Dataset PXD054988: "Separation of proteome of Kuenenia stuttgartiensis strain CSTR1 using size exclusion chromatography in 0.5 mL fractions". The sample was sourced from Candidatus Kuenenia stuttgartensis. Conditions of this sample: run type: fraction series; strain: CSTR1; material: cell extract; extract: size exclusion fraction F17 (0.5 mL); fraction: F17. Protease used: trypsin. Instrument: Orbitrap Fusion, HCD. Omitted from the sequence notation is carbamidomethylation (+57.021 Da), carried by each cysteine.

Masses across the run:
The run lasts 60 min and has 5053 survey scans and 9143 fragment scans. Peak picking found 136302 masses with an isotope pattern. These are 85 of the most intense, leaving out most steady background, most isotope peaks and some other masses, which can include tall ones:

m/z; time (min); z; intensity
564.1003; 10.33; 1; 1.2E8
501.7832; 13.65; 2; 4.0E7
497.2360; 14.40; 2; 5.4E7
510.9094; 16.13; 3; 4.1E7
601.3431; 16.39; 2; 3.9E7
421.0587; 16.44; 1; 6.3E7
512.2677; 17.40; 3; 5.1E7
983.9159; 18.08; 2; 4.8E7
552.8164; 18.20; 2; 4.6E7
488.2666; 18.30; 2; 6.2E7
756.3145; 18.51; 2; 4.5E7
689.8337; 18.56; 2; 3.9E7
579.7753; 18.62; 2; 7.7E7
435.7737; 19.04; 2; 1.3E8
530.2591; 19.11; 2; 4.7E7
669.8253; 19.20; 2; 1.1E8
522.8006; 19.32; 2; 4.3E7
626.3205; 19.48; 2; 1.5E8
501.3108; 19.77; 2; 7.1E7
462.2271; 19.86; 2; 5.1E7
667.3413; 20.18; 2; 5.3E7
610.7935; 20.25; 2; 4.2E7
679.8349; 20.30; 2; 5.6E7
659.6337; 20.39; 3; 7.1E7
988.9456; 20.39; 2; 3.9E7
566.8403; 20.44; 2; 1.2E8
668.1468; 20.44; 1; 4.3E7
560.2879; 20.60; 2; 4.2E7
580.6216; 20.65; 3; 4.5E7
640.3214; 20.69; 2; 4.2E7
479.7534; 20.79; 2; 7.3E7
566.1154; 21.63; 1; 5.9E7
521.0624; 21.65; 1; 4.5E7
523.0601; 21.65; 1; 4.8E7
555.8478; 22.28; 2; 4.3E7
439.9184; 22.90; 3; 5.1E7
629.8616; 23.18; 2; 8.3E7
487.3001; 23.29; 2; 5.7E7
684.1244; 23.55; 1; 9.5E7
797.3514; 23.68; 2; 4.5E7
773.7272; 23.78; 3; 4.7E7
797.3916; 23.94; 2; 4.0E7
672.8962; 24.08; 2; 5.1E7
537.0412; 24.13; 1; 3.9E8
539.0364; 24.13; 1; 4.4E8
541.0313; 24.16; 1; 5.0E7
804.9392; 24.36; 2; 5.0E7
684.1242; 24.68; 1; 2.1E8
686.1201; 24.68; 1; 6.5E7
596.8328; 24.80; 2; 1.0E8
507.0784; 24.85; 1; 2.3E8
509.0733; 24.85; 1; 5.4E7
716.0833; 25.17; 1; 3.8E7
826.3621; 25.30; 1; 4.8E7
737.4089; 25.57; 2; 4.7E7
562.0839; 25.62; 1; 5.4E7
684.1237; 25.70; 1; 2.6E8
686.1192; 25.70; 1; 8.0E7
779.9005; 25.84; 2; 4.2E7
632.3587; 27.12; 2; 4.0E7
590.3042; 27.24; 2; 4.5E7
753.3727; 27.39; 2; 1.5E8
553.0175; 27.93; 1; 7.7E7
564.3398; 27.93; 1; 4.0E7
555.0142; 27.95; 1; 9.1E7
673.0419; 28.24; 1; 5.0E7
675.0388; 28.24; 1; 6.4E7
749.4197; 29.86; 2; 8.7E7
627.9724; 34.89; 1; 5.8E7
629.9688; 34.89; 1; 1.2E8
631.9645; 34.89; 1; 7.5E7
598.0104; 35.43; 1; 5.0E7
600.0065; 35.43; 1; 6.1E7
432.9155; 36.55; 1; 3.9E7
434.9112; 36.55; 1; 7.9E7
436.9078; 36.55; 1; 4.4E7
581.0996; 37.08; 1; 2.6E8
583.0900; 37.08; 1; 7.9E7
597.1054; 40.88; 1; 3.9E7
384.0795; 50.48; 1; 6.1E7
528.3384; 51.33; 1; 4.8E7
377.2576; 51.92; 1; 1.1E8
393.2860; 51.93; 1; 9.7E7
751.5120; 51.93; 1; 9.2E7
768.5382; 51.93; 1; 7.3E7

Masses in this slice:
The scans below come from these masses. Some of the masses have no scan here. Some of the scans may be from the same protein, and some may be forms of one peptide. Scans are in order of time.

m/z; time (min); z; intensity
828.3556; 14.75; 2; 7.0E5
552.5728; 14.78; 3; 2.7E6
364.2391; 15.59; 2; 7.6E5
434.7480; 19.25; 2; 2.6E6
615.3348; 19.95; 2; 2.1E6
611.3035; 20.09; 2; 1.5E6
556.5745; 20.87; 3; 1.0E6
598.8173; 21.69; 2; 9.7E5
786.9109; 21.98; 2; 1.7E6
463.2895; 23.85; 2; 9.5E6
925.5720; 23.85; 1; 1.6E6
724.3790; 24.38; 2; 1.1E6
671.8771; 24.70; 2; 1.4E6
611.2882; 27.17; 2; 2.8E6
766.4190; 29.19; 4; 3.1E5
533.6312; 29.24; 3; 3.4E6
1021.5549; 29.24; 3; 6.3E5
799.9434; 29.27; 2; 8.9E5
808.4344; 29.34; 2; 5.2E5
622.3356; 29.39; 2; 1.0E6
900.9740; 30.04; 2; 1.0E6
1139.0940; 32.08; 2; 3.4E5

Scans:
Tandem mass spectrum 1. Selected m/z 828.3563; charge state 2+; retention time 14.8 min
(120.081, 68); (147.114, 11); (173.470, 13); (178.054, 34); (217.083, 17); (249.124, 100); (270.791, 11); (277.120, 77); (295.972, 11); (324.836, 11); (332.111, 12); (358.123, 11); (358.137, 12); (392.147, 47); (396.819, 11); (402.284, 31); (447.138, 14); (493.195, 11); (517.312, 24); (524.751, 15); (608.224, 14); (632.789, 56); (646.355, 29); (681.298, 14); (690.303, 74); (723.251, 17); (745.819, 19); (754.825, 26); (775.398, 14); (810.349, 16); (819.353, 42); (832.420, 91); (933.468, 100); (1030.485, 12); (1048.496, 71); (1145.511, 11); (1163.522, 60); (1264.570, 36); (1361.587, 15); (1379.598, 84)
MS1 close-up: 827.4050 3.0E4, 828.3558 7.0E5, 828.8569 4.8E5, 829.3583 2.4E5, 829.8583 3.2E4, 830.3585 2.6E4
Match: FEDTDDTGEEDRVK
Probability: 0.99
From: Molybdopterin molybdenumtransferase (moeA, Q1PZY9, Kuenenia stuttgartiensis)
Peaks accounted for: 120.081 is immonium F | 147.114 is y1 | 217.083 is internal DT | 249.124 is a2 | 277.120 is b2 | 332.111 is internal DTD | 392.147 is b3 | 402.284 is y3 | 447.138 is internal DTDD | 493.195 is b4 | 517.312 is y4 | 524.751 is y9(2+) | 608.224 is b5 | 632.789 is y11(2+) | 646.355 is y5 | 681.298 is y12-H2O(2+) | 690.303 is y12(2+) | 723.251 is b6 | 745.819 is y13-H2O(2+) | 754.825 is y13(2+) | 775.398 is y6 | 819.353 is precursor-H2O(2+) | 832.420 is y7 | 933.468 is y8 | 1030.485 is y9-H2O | 1048.496 is y9 | 1145.511 is y10-H2O | 1163.522 is y10 | 1264.570 is y11 | 1361.587 is y12-H2O | 1379.598 is y12

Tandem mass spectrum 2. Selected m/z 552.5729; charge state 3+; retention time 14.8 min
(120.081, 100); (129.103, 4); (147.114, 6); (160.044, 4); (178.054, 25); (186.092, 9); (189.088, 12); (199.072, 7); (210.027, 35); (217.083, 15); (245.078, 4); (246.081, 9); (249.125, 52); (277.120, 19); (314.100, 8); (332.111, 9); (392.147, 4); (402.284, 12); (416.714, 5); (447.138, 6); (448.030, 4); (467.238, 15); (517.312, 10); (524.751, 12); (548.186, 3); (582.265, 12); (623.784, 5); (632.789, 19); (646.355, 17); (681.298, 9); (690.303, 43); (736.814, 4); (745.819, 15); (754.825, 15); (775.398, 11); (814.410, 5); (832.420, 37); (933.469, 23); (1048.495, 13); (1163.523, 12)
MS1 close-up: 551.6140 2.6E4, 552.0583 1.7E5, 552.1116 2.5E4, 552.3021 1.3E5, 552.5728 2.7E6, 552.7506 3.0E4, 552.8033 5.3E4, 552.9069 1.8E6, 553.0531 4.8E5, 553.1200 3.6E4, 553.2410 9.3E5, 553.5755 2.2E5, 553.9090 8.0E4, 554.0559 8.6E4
The same neutral mass as scan 1, at another charge and at about the same time. The peaks in common include that scan's y7, y8, y9, y9(2+), y10, y11(2+), y12(2+) and y13(2+).
Match: FEDTDDTGEEDRVK
Probability: 0.99
From: Molybdopterin molybdenumtransferase (moeA, Q1PZY9, Kuenenia stuttgartiensis)
Peaks accounted for: 120.081 is immonium F | 129.103 is y1-H2O | 147.114 is y1 | 189.088 is internal DT-CO | 199.072 is internal DT-H2O | 217.083 is internal DT | 245.078 is internal ED | 249.125 is a2 | 277.120 is b2 | 314.100 is internal DTD-H2O | 332.111 is internal DTD | 392.147 is b3 | 402.284 is y3 | 416.714 is y7(2+) | 447.138 is internal DTDD | 467.238 is y8(2+) | 517.312 is y4 | 524.751 is y9(2+) | 582.265 is y10(2+) | 623.784 is y11-H2O(2+) | 632.789 is y11(2+) | 646.355 is y5 | 681.298 is y12-H2O(2+) | 690.303 is y12(2+) | 745.819 is y13-H2O(2+) | 754.825 is y13(2+) | 775.398 is y6 | 814.410 is y7-H2O | 832.420 is y7 | 933.469 is y8 | 1048.495 is y9 | 1163.523 is y10

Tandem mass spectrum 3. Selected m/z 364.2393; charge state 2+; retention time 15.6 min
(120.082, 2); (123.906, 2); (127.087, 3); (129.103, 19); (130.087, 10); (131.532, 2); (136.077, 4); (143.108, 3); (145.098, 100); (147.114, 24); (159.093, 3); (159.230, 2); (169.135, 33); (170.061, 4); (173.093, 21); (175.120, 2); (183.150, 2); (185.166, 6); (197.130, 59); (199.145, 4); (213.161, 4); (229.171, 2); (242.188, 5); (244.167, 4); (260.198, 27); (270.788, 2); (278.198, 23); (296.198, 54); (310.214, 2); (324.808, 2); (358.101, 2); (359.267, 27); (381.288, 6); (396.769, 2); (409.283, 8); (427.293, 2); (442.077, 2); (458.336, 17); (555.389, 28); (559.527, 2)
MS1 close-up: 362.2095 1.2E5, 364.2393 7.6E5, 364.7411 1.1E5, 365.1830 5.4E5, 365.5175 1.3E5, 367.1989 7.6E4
Match: TAPVVLK
Probability: 0.98
From: Molybdopterin molybdenumtransferase (moeA, Q1PZY9, Kuenenia stuttgartiensis)
Peaks accounted for: 129.103 is y1-H2O | 130.087 is y1-NH3 | 145.098 is a2 | 147.114 is y1 | 169.135 is internal PV-CO | 173.093 is b2 | 185.166 is internal VL-CO | 197.130 is internal PV | 199.145 is internal VV | 213.161 is internal VL | 242.188 is y2-H2O | 260.198 is y2 | 278.198 is y5(2+) | 296.198 is internal PVV | 359.267 is y3 | 409.283 is internal PVVL | 458.336 is y4 | 555.389 is y5

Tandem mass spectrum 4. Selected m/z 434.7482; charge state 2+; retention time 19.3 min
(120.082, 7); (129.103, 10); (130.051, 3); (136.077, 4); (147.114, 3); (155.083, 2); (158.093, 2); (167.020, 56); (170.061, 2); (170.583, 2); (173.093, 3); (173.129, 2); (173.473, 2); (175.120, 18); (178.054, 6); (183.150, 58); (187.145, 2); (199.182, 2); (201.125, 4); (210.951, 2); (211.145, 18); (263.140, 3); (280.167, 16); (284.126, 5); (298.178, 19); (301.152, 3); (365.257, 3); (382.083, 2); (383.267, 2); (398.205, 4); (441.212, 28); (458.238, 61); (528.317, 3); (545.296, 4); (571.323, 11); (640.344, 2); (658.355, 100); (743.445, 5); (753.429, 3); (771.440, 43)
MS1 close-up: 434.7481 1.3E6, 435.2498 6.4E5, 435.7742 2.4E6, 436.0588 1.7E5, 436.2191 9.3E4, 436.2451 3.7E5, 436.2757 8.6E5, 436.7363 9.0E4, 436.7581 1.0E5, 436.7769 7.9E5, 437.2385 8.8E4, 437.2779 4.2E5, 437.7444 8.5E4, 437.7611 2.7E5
Match: PLSIPGER
Probability: 0.99
From: Aminotransferase (aspAT, Q1PV12, Kuenenia stuttgartiensis)
Peaks accounted for: 155.083 is internal PG | 158.093 is y1-NH3 | 173.129 is internal LS-CO | 175.120 is y1 | 183.150 is a2 | 201.125 is internal LS | 211.145 is b2 | 280.167 is b3-H2O | 284.126 is internal PGE | 298.178 is b3 | 441.212 is y4-NH3 | 458.238 is y4 | 571.323 is y5 | 640.344 is y6-H2O | 658.355 is y6 | 753.429 is y7-H2O | 771.440 is y7

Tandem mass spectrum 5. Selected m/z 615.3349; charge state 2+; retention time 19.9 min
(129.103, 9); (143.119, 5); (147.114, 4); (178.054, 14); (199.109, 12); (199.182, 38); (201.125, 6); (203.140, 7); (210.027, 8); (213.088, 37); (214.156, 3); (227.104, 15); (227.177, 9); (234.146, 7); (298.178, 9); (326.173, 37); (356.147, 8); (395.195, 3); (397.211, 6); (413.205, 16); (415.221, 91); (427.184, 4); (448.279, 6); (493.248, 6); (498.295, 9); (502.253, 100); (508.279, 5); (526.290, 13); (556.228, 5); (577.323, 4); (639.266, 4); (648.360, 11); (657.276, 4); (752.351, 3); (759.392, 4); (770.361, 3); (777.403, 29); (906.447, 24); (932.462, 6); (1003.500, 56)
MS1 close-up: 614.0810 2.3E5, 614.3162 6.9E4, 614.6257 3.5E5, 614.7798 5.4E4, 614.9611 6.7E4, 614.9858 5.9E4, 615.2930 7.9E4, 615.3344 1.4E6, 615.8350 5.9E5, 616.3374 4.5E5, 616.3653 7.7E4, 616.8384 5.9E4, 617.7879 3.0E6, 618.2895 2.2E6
Match: IIPEEAETLSK
Probability: 0.99
From: Molybdopterin molybdenumtransferase (moeA, Q1PZY9, Kuenenia stuttgartiensis)
Peaks accounted for: 129.103 is y1-H2O | 147.114 is y1 | 199.109 is internal PE-CO | 199.182 is a2 | 201.125 is internal LS | 227.104 is internal PE | 227.177 is b2 | 234.146 is y2 | 356.147 is internal PEE | 415.221 is internal AETL | 427.184 is internal PEEA | 448.279 is y4 | 493.248 is y9-H2O(2+) | 502.253 is y9(2+) | 556.228 is internal PEEAE | 577.323 is y5 | 648.360 is y6 | 657.276 is internal PEEAET | 759.392 is y7-H2O | 777.403 is y7 | 906.447 is y8 | 1003.500 is y9

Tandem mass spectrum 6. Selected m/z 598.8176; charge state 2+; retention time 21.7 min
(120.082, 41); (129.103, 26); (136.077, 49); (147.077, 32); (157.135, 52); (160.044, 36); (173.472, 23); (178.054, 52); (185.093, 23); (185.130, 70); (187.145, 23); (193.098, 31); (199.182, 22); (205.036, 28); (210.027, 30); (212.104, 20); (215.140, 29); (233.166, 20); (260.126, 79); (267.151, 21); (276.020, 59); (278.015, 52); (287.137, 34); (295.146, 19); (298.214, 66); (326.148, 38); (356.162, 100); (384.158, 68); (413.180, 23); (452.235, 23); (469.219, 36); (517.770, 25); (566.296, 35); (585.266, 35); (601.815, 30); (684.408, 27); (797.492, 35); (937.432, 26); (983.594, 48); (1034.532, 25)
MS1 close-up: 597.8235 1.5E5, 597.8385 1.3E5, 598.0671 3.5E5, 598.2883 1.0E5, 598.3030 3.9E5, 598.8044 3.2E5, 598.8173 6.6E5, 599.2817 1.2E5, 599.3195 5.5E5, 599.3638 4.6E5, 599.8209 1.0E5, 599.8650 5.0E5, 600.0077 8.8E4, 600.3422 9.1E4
Match: AIIINSPNNPSG
Probability: 0.60
From: Aminotransferase (aspAT, Q1PV12, Kuenenia stuttgartiensis), if the peptide is right
Peaks accounted for: 157.135 is a2 | 185.130 is b2 | 260.126 is y3 | 298.214 is b3 | 326.148 is internal PNN | 356.162 is y4-H2O | 413.180 is internal NSPN | 585.266 is y6

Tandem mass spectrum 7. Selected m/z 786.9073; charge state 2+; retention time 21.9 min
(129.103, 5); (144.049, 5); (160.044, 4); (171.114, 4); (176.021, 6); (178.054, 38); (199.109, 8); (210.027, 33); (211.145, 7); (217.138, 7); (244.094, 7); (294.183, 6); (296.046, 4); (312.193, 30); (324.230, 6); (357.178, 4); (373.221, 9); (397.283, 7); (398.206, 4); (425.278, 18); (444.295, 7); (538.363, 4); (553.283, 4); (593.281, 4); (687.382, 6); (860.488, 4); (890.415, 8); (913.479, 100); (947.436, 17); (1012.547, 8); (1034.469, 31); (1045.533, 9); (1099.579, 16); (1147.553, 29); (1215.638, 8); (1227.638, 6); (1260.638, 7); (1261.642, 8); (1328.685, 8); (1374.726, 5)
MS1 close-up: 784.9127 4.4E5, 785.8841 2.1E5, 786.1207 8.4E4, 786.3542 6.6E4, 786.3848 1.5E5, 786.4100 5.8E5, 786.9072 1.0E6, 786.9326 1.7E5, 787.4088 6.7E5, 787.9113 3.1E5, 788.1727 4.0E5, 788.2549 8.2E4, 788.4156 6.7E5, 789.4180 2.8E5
Match: IMTGASVPEGADAVVR
Probability: 0.90
From: Molybdopterin molybdenumtransferase (moeA, Q1PZY9, Kuenenia stuttgartiensis)
Peaks accounted for: 217.138 is a2 | 244.094 is internal GAD | 357.178 is internal ADAV | 444.295 is y4 | 687.382 is y7 | 913.479 is y9 | 1012.547 is y10 | 1099.579 is y11 | 1227.638 is y13 | 1328.685 is y14
Further peaks fit a co-eluting peptide: TPLIISGPAEESTEK, charge 2, m/z 786.41; its peaks: 199.109 is b2 | 312.193 is b3 | 425.278 is b4 | 538.363 is b5 | 593.281 is y5 | 890.415 is y8 | 947.436 is y9 | 1034.469 is y10 | 1147.553 is y11 | 1260.638 is y12

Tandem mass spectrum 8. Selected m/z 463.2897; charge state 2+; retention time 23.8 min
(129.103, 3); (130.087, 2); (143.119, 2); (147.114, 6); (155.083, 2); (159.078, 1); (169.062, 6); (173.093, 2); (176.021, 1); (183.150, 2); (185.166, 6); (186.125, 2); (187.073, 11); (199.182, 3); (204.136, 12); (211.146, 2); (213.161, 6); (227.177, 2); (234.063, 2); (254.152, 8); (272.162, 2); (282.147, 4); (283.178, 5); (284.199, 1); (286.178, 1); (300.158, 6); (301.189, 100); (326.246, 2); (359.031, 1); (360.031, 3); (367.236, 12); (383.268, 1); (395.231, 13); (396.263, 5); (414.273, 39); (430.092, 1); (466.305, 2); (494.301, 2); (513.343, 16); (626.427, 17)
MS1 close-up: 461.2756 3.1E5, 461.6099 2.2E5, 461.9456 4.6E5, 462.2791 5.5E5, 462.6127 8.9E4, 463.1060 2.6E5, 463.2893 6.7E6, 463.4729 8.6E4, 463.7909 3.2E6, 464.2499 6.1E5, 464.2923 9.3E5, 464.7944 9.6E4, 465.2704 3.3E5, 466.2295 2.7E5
Match: EGILVLPGK
Probability: 0.99
From: Aminotransferase (aspAT, Q1PV12, Kuenenia stuttgartiensis)
Peaks accounted for: 129.103 is y1-H2O | 130.087 is y1-NH3 | 147.114 is y1 | 155.083 is internal PG | 159.078 is a2 | 169.062 is b2-H2O | 183.150 is internal LP-CO | 185.166 is internal LV-CO | 186.125 is y2-H2O | 187.073 is b2 | 199.182 is internal IL-CO | 204.136 is y2 | 211.146 is internal LP | 213.161 is internal LV | 227.177 is internal IL | 272.162 is a3 | 282.147 is b3-H2O | 283.178 is y3-H2O | 284.199 is internal GIL | 300.158 is b3 | 301.189 is y3 | 326.246 is internal ILV | 367.236 is internal VLPG | 383.268 is internal GILV | 395.231 is b4-H2O | 396.263 is y4-H2O | 414.273 is y4 | 494.301 is b5-H2O | 513.343 is y5 | 626.427 is y6

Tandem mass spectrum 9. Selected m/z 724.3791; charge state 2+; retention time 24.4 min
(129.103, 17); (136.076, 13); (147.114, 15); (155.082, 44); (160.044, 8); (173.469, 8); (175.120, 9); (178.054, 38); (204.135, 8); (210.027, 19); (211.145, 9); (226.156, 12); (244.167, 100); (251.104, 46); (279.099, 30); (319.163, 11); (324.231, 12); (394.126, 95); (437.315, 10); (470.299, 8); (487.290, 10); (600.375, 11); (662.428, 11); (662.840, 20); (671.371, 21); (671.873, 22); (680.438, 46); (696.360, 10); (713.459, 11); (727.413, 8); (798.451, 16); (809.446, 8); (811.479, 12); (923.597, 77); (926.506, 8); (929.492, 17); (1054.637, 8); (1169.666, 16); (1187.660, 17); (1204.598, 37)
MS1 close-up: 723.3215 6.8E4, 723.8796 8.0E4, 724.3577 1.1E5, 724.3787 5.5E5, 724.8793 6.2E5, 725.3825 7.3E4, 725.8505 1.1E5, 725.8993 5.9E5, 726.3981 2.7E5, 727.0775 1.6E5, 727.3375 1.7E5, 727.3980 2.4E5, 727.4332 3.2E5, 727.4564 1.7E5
Match: DYDMPIIIKDPK
Probability: 0.99
From: Aconitate hydratase A (acnA, Q1Q0V3, Kuenenia stuttgartiensis)
Peaks accounted for: 129.103 is y1-H2O | 136.076 is immonium Y | 147.114 is y1 | 211.145 is internal PI | 226.156 is y2-H2O | 244.167 is y2 | 251.104 is a2 | 279.099 is b2 | 324.231 is internal PII | 394.126 is b3 | 437.315 is internal PIII | 470.299 is internal IIKD | 487.290 is y4 | 600.375 is y5 | 680.438 is internal PIIIKD | 713.459 is y6 | 923.597 is y8 | 1054.637 is y9 | 1169.666 is y10 | 1204.598 is b10

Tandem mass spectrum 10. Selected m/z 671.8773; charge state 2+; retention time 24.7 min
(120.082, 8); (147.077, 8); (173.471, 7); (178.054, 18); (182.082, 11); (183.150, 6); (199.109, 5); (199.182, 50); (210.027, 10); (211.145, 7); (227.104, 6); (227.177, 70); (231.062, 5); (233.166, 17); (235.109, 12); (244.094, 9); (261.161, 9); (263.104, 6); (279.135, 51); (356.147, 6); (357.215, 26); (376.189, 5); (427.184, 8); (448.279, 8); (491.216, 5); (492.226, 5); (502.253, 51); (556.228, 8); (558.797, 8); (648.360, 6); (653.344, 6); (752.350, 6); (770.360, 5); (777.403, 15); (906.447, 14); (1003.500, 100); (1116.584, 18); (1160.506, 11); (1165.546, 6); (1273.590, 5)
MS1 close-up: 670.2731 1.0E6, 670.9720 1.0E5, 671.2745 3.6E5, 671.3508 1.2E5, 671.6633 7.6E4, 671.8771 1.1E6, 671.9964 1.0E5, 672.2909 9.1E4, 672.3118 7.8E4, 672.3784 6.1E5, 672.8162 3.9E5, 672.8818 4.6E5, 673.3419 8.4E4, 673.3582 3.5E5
Relative to scan 5, this peptide measures about 113.08 Da heavier. Shared peaks include that scan's b2, y4, y6, y7, y8, y9 and y9(2+).
Match: LIIPEEAETLSK
Probability: 0.99
From: Molybdopterin molybdenumtransferase (moeA, Q1PZY9, Kuenenia stuttgartiensis)
Peaks accounted for: 183.150 is internal IP-CO | 199.109 is internal PE-CO | 199.182 is a2 | 211.145 is internal IP | 227.104 is internal PE | 227.177 is b2 | 356.147 is internal PEE | 427.184 is internal PEEA | 448.279 is y4 | 502.253 is y9(2+) | 556.228 is internal PEEAE | 558.797 is y10(2+) | 648.360 is y6 | 777.403 is y7 | 906.447 is y8 | 1003.500 is y9 | 1116.584 is y10

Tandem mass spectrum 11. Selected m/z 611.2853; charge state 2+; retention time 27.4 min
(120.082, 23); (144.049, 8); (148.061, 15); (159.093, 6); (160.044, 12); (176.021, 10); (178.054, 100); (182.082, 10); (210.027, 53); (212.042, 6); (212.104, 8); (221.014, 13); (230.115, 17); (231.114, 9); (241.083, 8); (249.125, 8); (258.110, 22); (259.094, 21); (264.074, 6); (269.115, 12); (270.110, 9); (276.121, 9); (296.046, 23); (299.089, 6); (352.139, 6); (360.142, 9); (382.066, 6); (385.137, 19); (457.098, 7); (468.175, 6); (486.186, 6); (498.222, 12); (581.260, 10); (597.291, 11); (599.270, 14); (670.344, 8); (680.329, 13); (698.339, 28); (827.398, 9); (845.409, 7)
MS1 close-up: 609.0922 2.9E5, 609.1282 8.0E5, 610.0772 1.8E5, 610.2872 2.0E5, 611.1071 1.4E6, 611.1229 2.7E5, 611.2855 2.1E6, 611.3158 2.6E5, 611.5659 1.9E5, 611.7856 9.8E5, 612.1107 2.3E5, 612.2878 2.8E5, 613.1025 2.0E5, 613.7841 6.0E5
Match: TPGDDLVFTQE
Probability: 0.99
From: Aminotransferase (aspAT, Q1PV12, Kuenenia stuttgartiensis)
Peaks accounted for: 120.082 is immonium F | 148.061 is y1 | 258.110 is y2-H2O | 259.094 is y2-NH3 | 270.110 is internal PGD | 276.121 is y2 | 360.142 is y3-NH3 | 385.137 is internal PGDD | 468.175 is b5-H2O | 486.186 is b5 | 498.222 is internal PGDDL | 581.260 is b6-H2O | 597.291 is internal PGDDLV | 599.270 is b6 | 670.344 is a7 | 680.329 is b7-H2O | 698.339 is b7 | 827.398 is b8-H2O | 845.409 is b8

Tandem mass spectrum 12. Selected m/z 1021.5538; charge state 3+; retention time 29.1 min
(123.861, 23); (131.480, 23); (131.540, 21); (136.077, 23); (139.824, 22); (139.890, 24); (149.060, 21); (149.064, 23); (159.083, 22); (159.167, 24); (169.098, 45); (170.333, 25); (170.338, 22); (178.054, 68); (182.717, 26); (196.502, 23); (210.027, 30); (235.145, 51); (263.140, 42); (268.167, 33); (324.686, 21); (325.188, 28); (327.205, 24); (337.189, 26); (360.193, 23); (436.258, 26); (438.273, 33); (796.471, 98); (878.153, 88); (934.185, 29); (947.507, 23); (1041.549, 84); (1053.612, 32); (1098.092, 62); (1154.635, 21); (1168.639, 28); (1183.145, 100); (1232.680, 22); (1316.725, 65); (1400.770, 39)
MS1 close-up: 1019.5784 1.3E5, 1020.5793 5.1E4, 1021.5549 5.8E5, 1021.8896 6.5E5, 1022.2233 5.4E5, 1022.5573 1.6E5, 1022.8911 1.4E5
Match: VYPAPAVGIISTGNELVNVDEKPSPVQIR
Probability: 0.90
From: Molybdopterin molybdenumtransferase (moeA, Q1PZY9, Kuenenia stuttgartiensis)
Peaks accounted for: 136.077 is immonium Y | 169.098 is internal PA | 235.145 is a2 | 263.140 is b2 | 268.167 is internal PAV | 325.188 is internal PVQ | 327.205 is internal LVN | 337.189 is internal PAPA | 360.193 is b3 | 436.258 is internal PAPAV | 438.273 is internal PVQI | 796.471 is y7 | 934.185 is y27(3+) | 947.507 is y17(2+) | 1041.549 is y19(2+) | 1053.612 is y9 | 1098.092 is y20(2+) | 1154.635 is y21(2+) | 1168.639 is y10 | 1183.145 is y22(2+) | 1232.680 is y23(2+) | 1316.725 is y25(2+) | 1400.770 is y27(2+)

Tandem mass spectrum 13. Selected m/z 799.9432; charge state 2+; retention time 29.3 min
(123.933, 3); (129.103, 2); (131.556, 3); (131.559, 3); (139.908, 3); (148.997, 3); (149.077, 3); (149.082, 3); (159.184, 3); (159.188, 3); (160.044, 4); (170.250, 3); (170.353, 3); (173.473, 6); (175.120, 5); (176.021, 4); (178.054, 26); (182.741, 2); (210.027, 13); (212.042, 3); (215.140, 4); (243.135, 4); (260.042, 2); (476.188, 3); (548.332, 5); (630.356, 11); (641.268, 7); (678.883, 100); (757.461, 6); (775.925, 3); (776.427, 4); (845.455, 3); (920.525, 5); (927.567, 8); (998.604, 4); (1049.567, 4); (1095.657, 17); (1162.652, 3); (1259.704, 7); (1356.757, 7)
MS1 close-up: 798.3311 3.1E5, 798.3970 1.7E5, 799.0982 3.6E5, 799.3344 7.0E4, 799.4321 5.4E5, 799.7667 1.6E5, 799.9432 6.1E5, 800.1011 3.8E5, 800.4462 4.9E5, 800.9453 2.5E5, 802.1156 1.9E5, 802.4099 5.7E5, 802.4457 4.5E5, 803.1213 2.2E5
Match: IEPPLEFVEELKR
Probability: 0.99
From: Aminotransferase (aspAT, Q1PV12, Kuenenia stuttgartiensis)
Peaks accounted for: 175.120 is y1 | 215.140 is a2 | 243.135 is b2 | 630.356 is y10(2+) | 678.883 is y11(2+) | 920.525 is y7 | 1049.567 is y8 | 1162.652 is y9 | 1259.704 is y10 | 1356.757 is y11

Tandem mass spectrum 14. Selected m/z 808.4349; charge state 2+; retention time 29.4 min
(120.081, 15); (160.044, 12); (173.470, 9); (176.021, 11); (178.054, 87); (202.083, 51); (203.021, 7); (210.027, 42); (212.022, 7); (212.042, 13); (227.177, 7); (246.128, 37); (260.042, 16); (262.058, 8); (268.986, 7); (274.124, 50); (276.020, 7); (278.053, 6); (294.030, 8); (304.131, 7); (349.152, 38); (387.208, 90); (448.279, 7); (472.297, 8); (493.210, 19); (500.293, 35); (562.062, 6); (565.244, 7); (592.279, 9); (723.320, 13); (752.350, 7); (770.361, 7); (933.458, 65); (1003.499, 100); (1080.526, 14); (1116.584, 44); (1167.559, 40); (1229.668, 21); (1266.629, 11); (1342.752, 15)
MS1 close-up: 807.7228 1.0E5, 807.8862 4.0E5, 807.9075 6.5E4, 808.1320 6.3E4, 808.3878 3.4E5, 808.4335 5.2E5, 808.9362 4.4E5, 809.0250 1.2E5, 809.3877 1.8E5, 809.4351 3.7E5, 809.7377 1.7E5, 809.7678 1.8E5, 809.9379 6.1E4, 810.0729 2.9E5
Relative to scan 10, the neutral mass is about 273.12 Da heavier. Recurring here: scan 10's y4, y9 and y10. Shifted by that mass: that scan's b2 to 500.293 (b4 here).
Match: CLLIIPEEAETLSK
Probability: 0.90
From: Molybdopterin molybdenumtransferase (moeA, Q1PZY9, Kuenenia stuttgartiensis)
Peaks accounted for: 227.177 is internal LL | 246.128 is a2 | 274.124 is b2 | 387.208 is b3 | 448.279 is y4 | 472.297 is a4 | 500.293 is b4 | 1003.499 is y9 | 1116.584 is y10 | 1229.668 is y11 | 1342.752 is y12

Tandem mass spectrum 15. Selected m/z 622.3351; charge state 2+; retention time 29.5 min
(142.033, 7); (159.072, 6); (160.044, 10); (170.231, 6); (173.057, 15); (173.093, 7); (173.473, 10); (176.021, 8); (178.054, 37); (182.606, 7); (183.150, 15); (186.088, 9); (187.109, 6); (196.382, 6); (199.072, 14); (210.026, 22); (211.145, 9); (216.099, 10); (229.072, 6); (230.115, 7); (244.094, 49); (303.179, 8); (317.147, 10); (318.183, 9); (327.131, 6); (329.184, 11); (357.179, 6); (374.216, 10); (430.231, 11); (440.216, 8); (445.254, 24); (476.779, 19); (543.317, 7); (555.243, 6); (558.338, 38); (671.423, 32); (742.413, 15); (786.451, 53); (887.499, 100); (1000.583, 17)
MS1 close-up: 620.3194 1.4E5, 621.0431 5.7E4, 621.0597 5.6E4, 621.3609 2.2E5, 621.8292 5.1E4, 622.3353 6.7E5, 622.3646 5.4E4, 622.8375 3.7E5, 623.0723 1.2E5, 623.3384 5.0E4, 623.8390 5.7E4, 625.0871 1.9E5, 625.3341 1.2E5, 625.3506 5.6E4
Match: N[+0.9840]GALTDIIAAGAR
Probability: 0.98
From: Aconitate hydratase A (acnA, Q1Q0V3, Kuenenia stuttgartiensis)
Peaks accounted for: 173.057 is b2 | 216.099 is a3 | 244.094 is b3 | 303.179 is y3 | 329.184 is a4 | 357.179 is b4 | 374.216 is y4 | 440.216 is b5-H2O | 445.254 is y5 | 555.243 is b6-H2O | 558.338 is y6 | 671.423 is y7 | 786.451 is y8 | 887.499 is y9 | 1000.583 is y10

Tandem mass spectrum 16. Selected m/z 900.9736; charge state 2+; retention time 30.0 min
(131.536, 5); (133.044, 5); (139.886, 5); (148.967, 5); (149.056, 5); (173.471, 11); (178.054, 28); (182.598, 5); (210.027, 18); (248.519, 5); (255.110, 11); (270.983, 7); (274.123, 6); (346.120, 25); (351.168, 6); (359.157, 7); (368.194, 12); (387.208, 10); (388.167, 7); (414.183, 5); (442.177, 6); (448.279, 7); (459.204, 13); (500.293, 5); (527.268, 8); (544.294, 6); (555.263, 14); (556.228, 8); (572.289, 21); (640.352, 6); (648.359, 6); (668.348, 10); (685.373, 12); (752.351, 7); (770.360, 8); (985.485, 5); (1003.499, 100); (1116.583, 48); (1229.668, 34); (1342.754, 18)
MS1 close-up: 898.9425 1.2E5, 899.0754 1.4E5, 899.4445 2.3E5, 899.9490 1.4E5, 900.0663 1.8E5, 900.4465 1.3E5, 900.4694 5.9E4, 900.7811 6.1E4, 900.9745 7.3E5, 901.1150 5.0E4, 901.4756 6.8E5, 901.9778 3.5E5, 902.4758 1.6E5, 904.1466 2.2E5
Relative to scan 14, the neutral mass is about 185.08 Da heavier. The peaks in common include that scan's y4, y9, y10, y11 and y12. Shifted by that mass: scan 14's b2 to 459.204 (b4 here), b3 to 572.289 (b5 here), b4 to 685.373 (b6 here).
Match: ANCLLIIPEEAETLSK
Probability: 0.90
From: Molybdopterin molybdenumtransferase (moeA, Q1PZY9, Kuenenia stuttgartiensis)
Peaks accounted for: 133.044 is immonium C(cam) | 274.123 is internal CL | 346.120 is b3 | 387.208 is internal CLL | 388.167 is internal NCL | 442.177 is b4-NH3 | 448.279 is y4 | 459.204 is b4 | 500.293 is internal CLLI | 544.294 is a5 | 555.263 is b5-NH3 | 556.228 is internal PEEAE | 572.289 is b5 | 648.359 is y6 | 668.348 is b6-NH3 | 685.373 is b6 | 985.485 is y9-H2O | 1003.499 is y9 | 1116.583 is y10 | 1229.668 is y11 | 1342.754 is y12

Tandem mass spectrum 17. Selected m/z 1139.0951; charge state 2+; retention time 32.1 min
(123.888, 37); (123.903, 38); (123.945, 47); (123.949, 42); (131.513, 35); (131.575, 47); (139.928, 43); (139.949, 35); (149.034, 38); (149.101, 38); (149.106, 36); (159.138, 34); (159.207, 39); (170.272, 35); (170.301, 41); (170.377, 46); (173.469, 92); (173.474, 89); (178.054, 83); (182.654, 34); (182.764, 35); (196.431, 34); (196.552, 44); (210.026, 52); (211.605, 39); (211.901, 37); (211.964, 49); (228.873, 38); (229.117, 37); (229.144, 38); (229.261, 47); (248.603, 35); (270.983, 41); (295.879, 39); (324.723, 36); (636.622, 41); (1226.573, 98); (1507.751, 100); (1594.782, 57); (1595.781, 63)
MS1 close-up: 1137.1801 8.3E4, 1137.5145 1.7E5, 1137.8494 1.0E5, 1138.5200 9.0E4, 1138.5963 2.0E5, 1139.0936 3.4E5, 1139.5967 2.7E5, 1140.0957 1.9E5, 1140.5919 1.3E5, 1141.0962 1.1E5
Match: IIIENVSPLAPTEVYFEDAR via the M+1 peak
Probability: 0.60
From: Molybdopterin molybdenumtransferase (moeA, Q1PZY9, Kuenenia stuttgartiensis), if the peptide is right
Peaks accounted for: 1226.573 is y10 | 1507.751 is y13 | 1594.782 is y14 | 1595.781 is y14+i

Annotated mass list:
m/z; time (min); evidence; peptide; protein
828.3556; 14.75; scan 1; FEDTDDTGEEDRVK; moeA
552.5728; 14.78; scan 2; FEDTDDTGEEDRVK; moeA
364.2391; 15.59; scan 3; TAPVVLK; moeA
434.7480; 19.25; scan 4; PLSIPGER; aspAT
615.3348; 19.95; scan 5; IIPEEAETLSK; moeA
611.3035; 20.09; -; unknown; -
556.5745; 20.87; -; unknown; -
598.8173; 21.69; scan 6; AIIINSPNNPSG (uncertain); aspAT, if the peptide is right
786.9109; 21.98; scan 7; IMTGASVPEGADAVVR; moeA
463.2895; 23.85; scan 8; EGILVLPGK; aspAT
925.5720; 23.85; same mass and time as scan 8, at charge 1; EGILVLPGK; aspAT
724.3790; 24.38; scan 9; DYDMPIIIKDPK; acnA
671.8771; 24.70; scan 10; LIIPEEAETLSK; moeA
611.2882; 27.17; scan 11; TPGDDLVFTQE; aspAT
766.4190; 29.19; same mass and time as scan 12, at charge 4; VYPAPAVGIISTGNELVNVDEKPSPVQIR; moeA
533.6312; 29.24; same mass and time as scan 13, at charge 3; IEPPLEFVEELKR; aspAT
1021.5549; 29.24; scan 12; VYPAPAVGIISTGNELVNVDEKPSPVQIR; moeA
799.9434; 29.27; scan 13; IEPPLEFVEELKR; aspAT
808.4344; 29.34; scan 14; CLLIIPEEAETLSK; moeA
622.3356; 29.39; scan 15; N[+0.9840]GALTDIIAAGAR; acnA
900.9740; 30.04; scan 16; ANCLLIIPEEAETLSK; moeA
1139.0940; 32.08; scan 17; IIIENVSPLAPTEVYFEDAR via the M+1 peak (uncertain); moeA, if the peptide is right

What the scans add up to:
- Scans 1, 2, 3, 5, 7, 10, 12, 14 and 16: 8 peptides of Molybdopterin molybdenumtransferase (moeA, Q1PZY9, Kuenenia stuttgartiensis). These scans cover residues 63-69, 92-121, 170-198 and 374-389 of its 402 residues. Scan 17 may belong here too.
- Scans 4, 8, 11 and 13: 4 peptides of Aminotransferase (aspAT, Q1PV12, Kuenenia stuttgartiensis). These scans cover residues 44-56, 243-250, 334-344 and 348-356 of its 391 residues. Scan 6 may belong here too.
- Scans 9 and 15: 2 peptides of Aconitate hydratase A (acnA, Q1Q0V3, Kuenenia stuttgartiensis). These scans cover residues 339-351 and 414-425 of its 641 residues.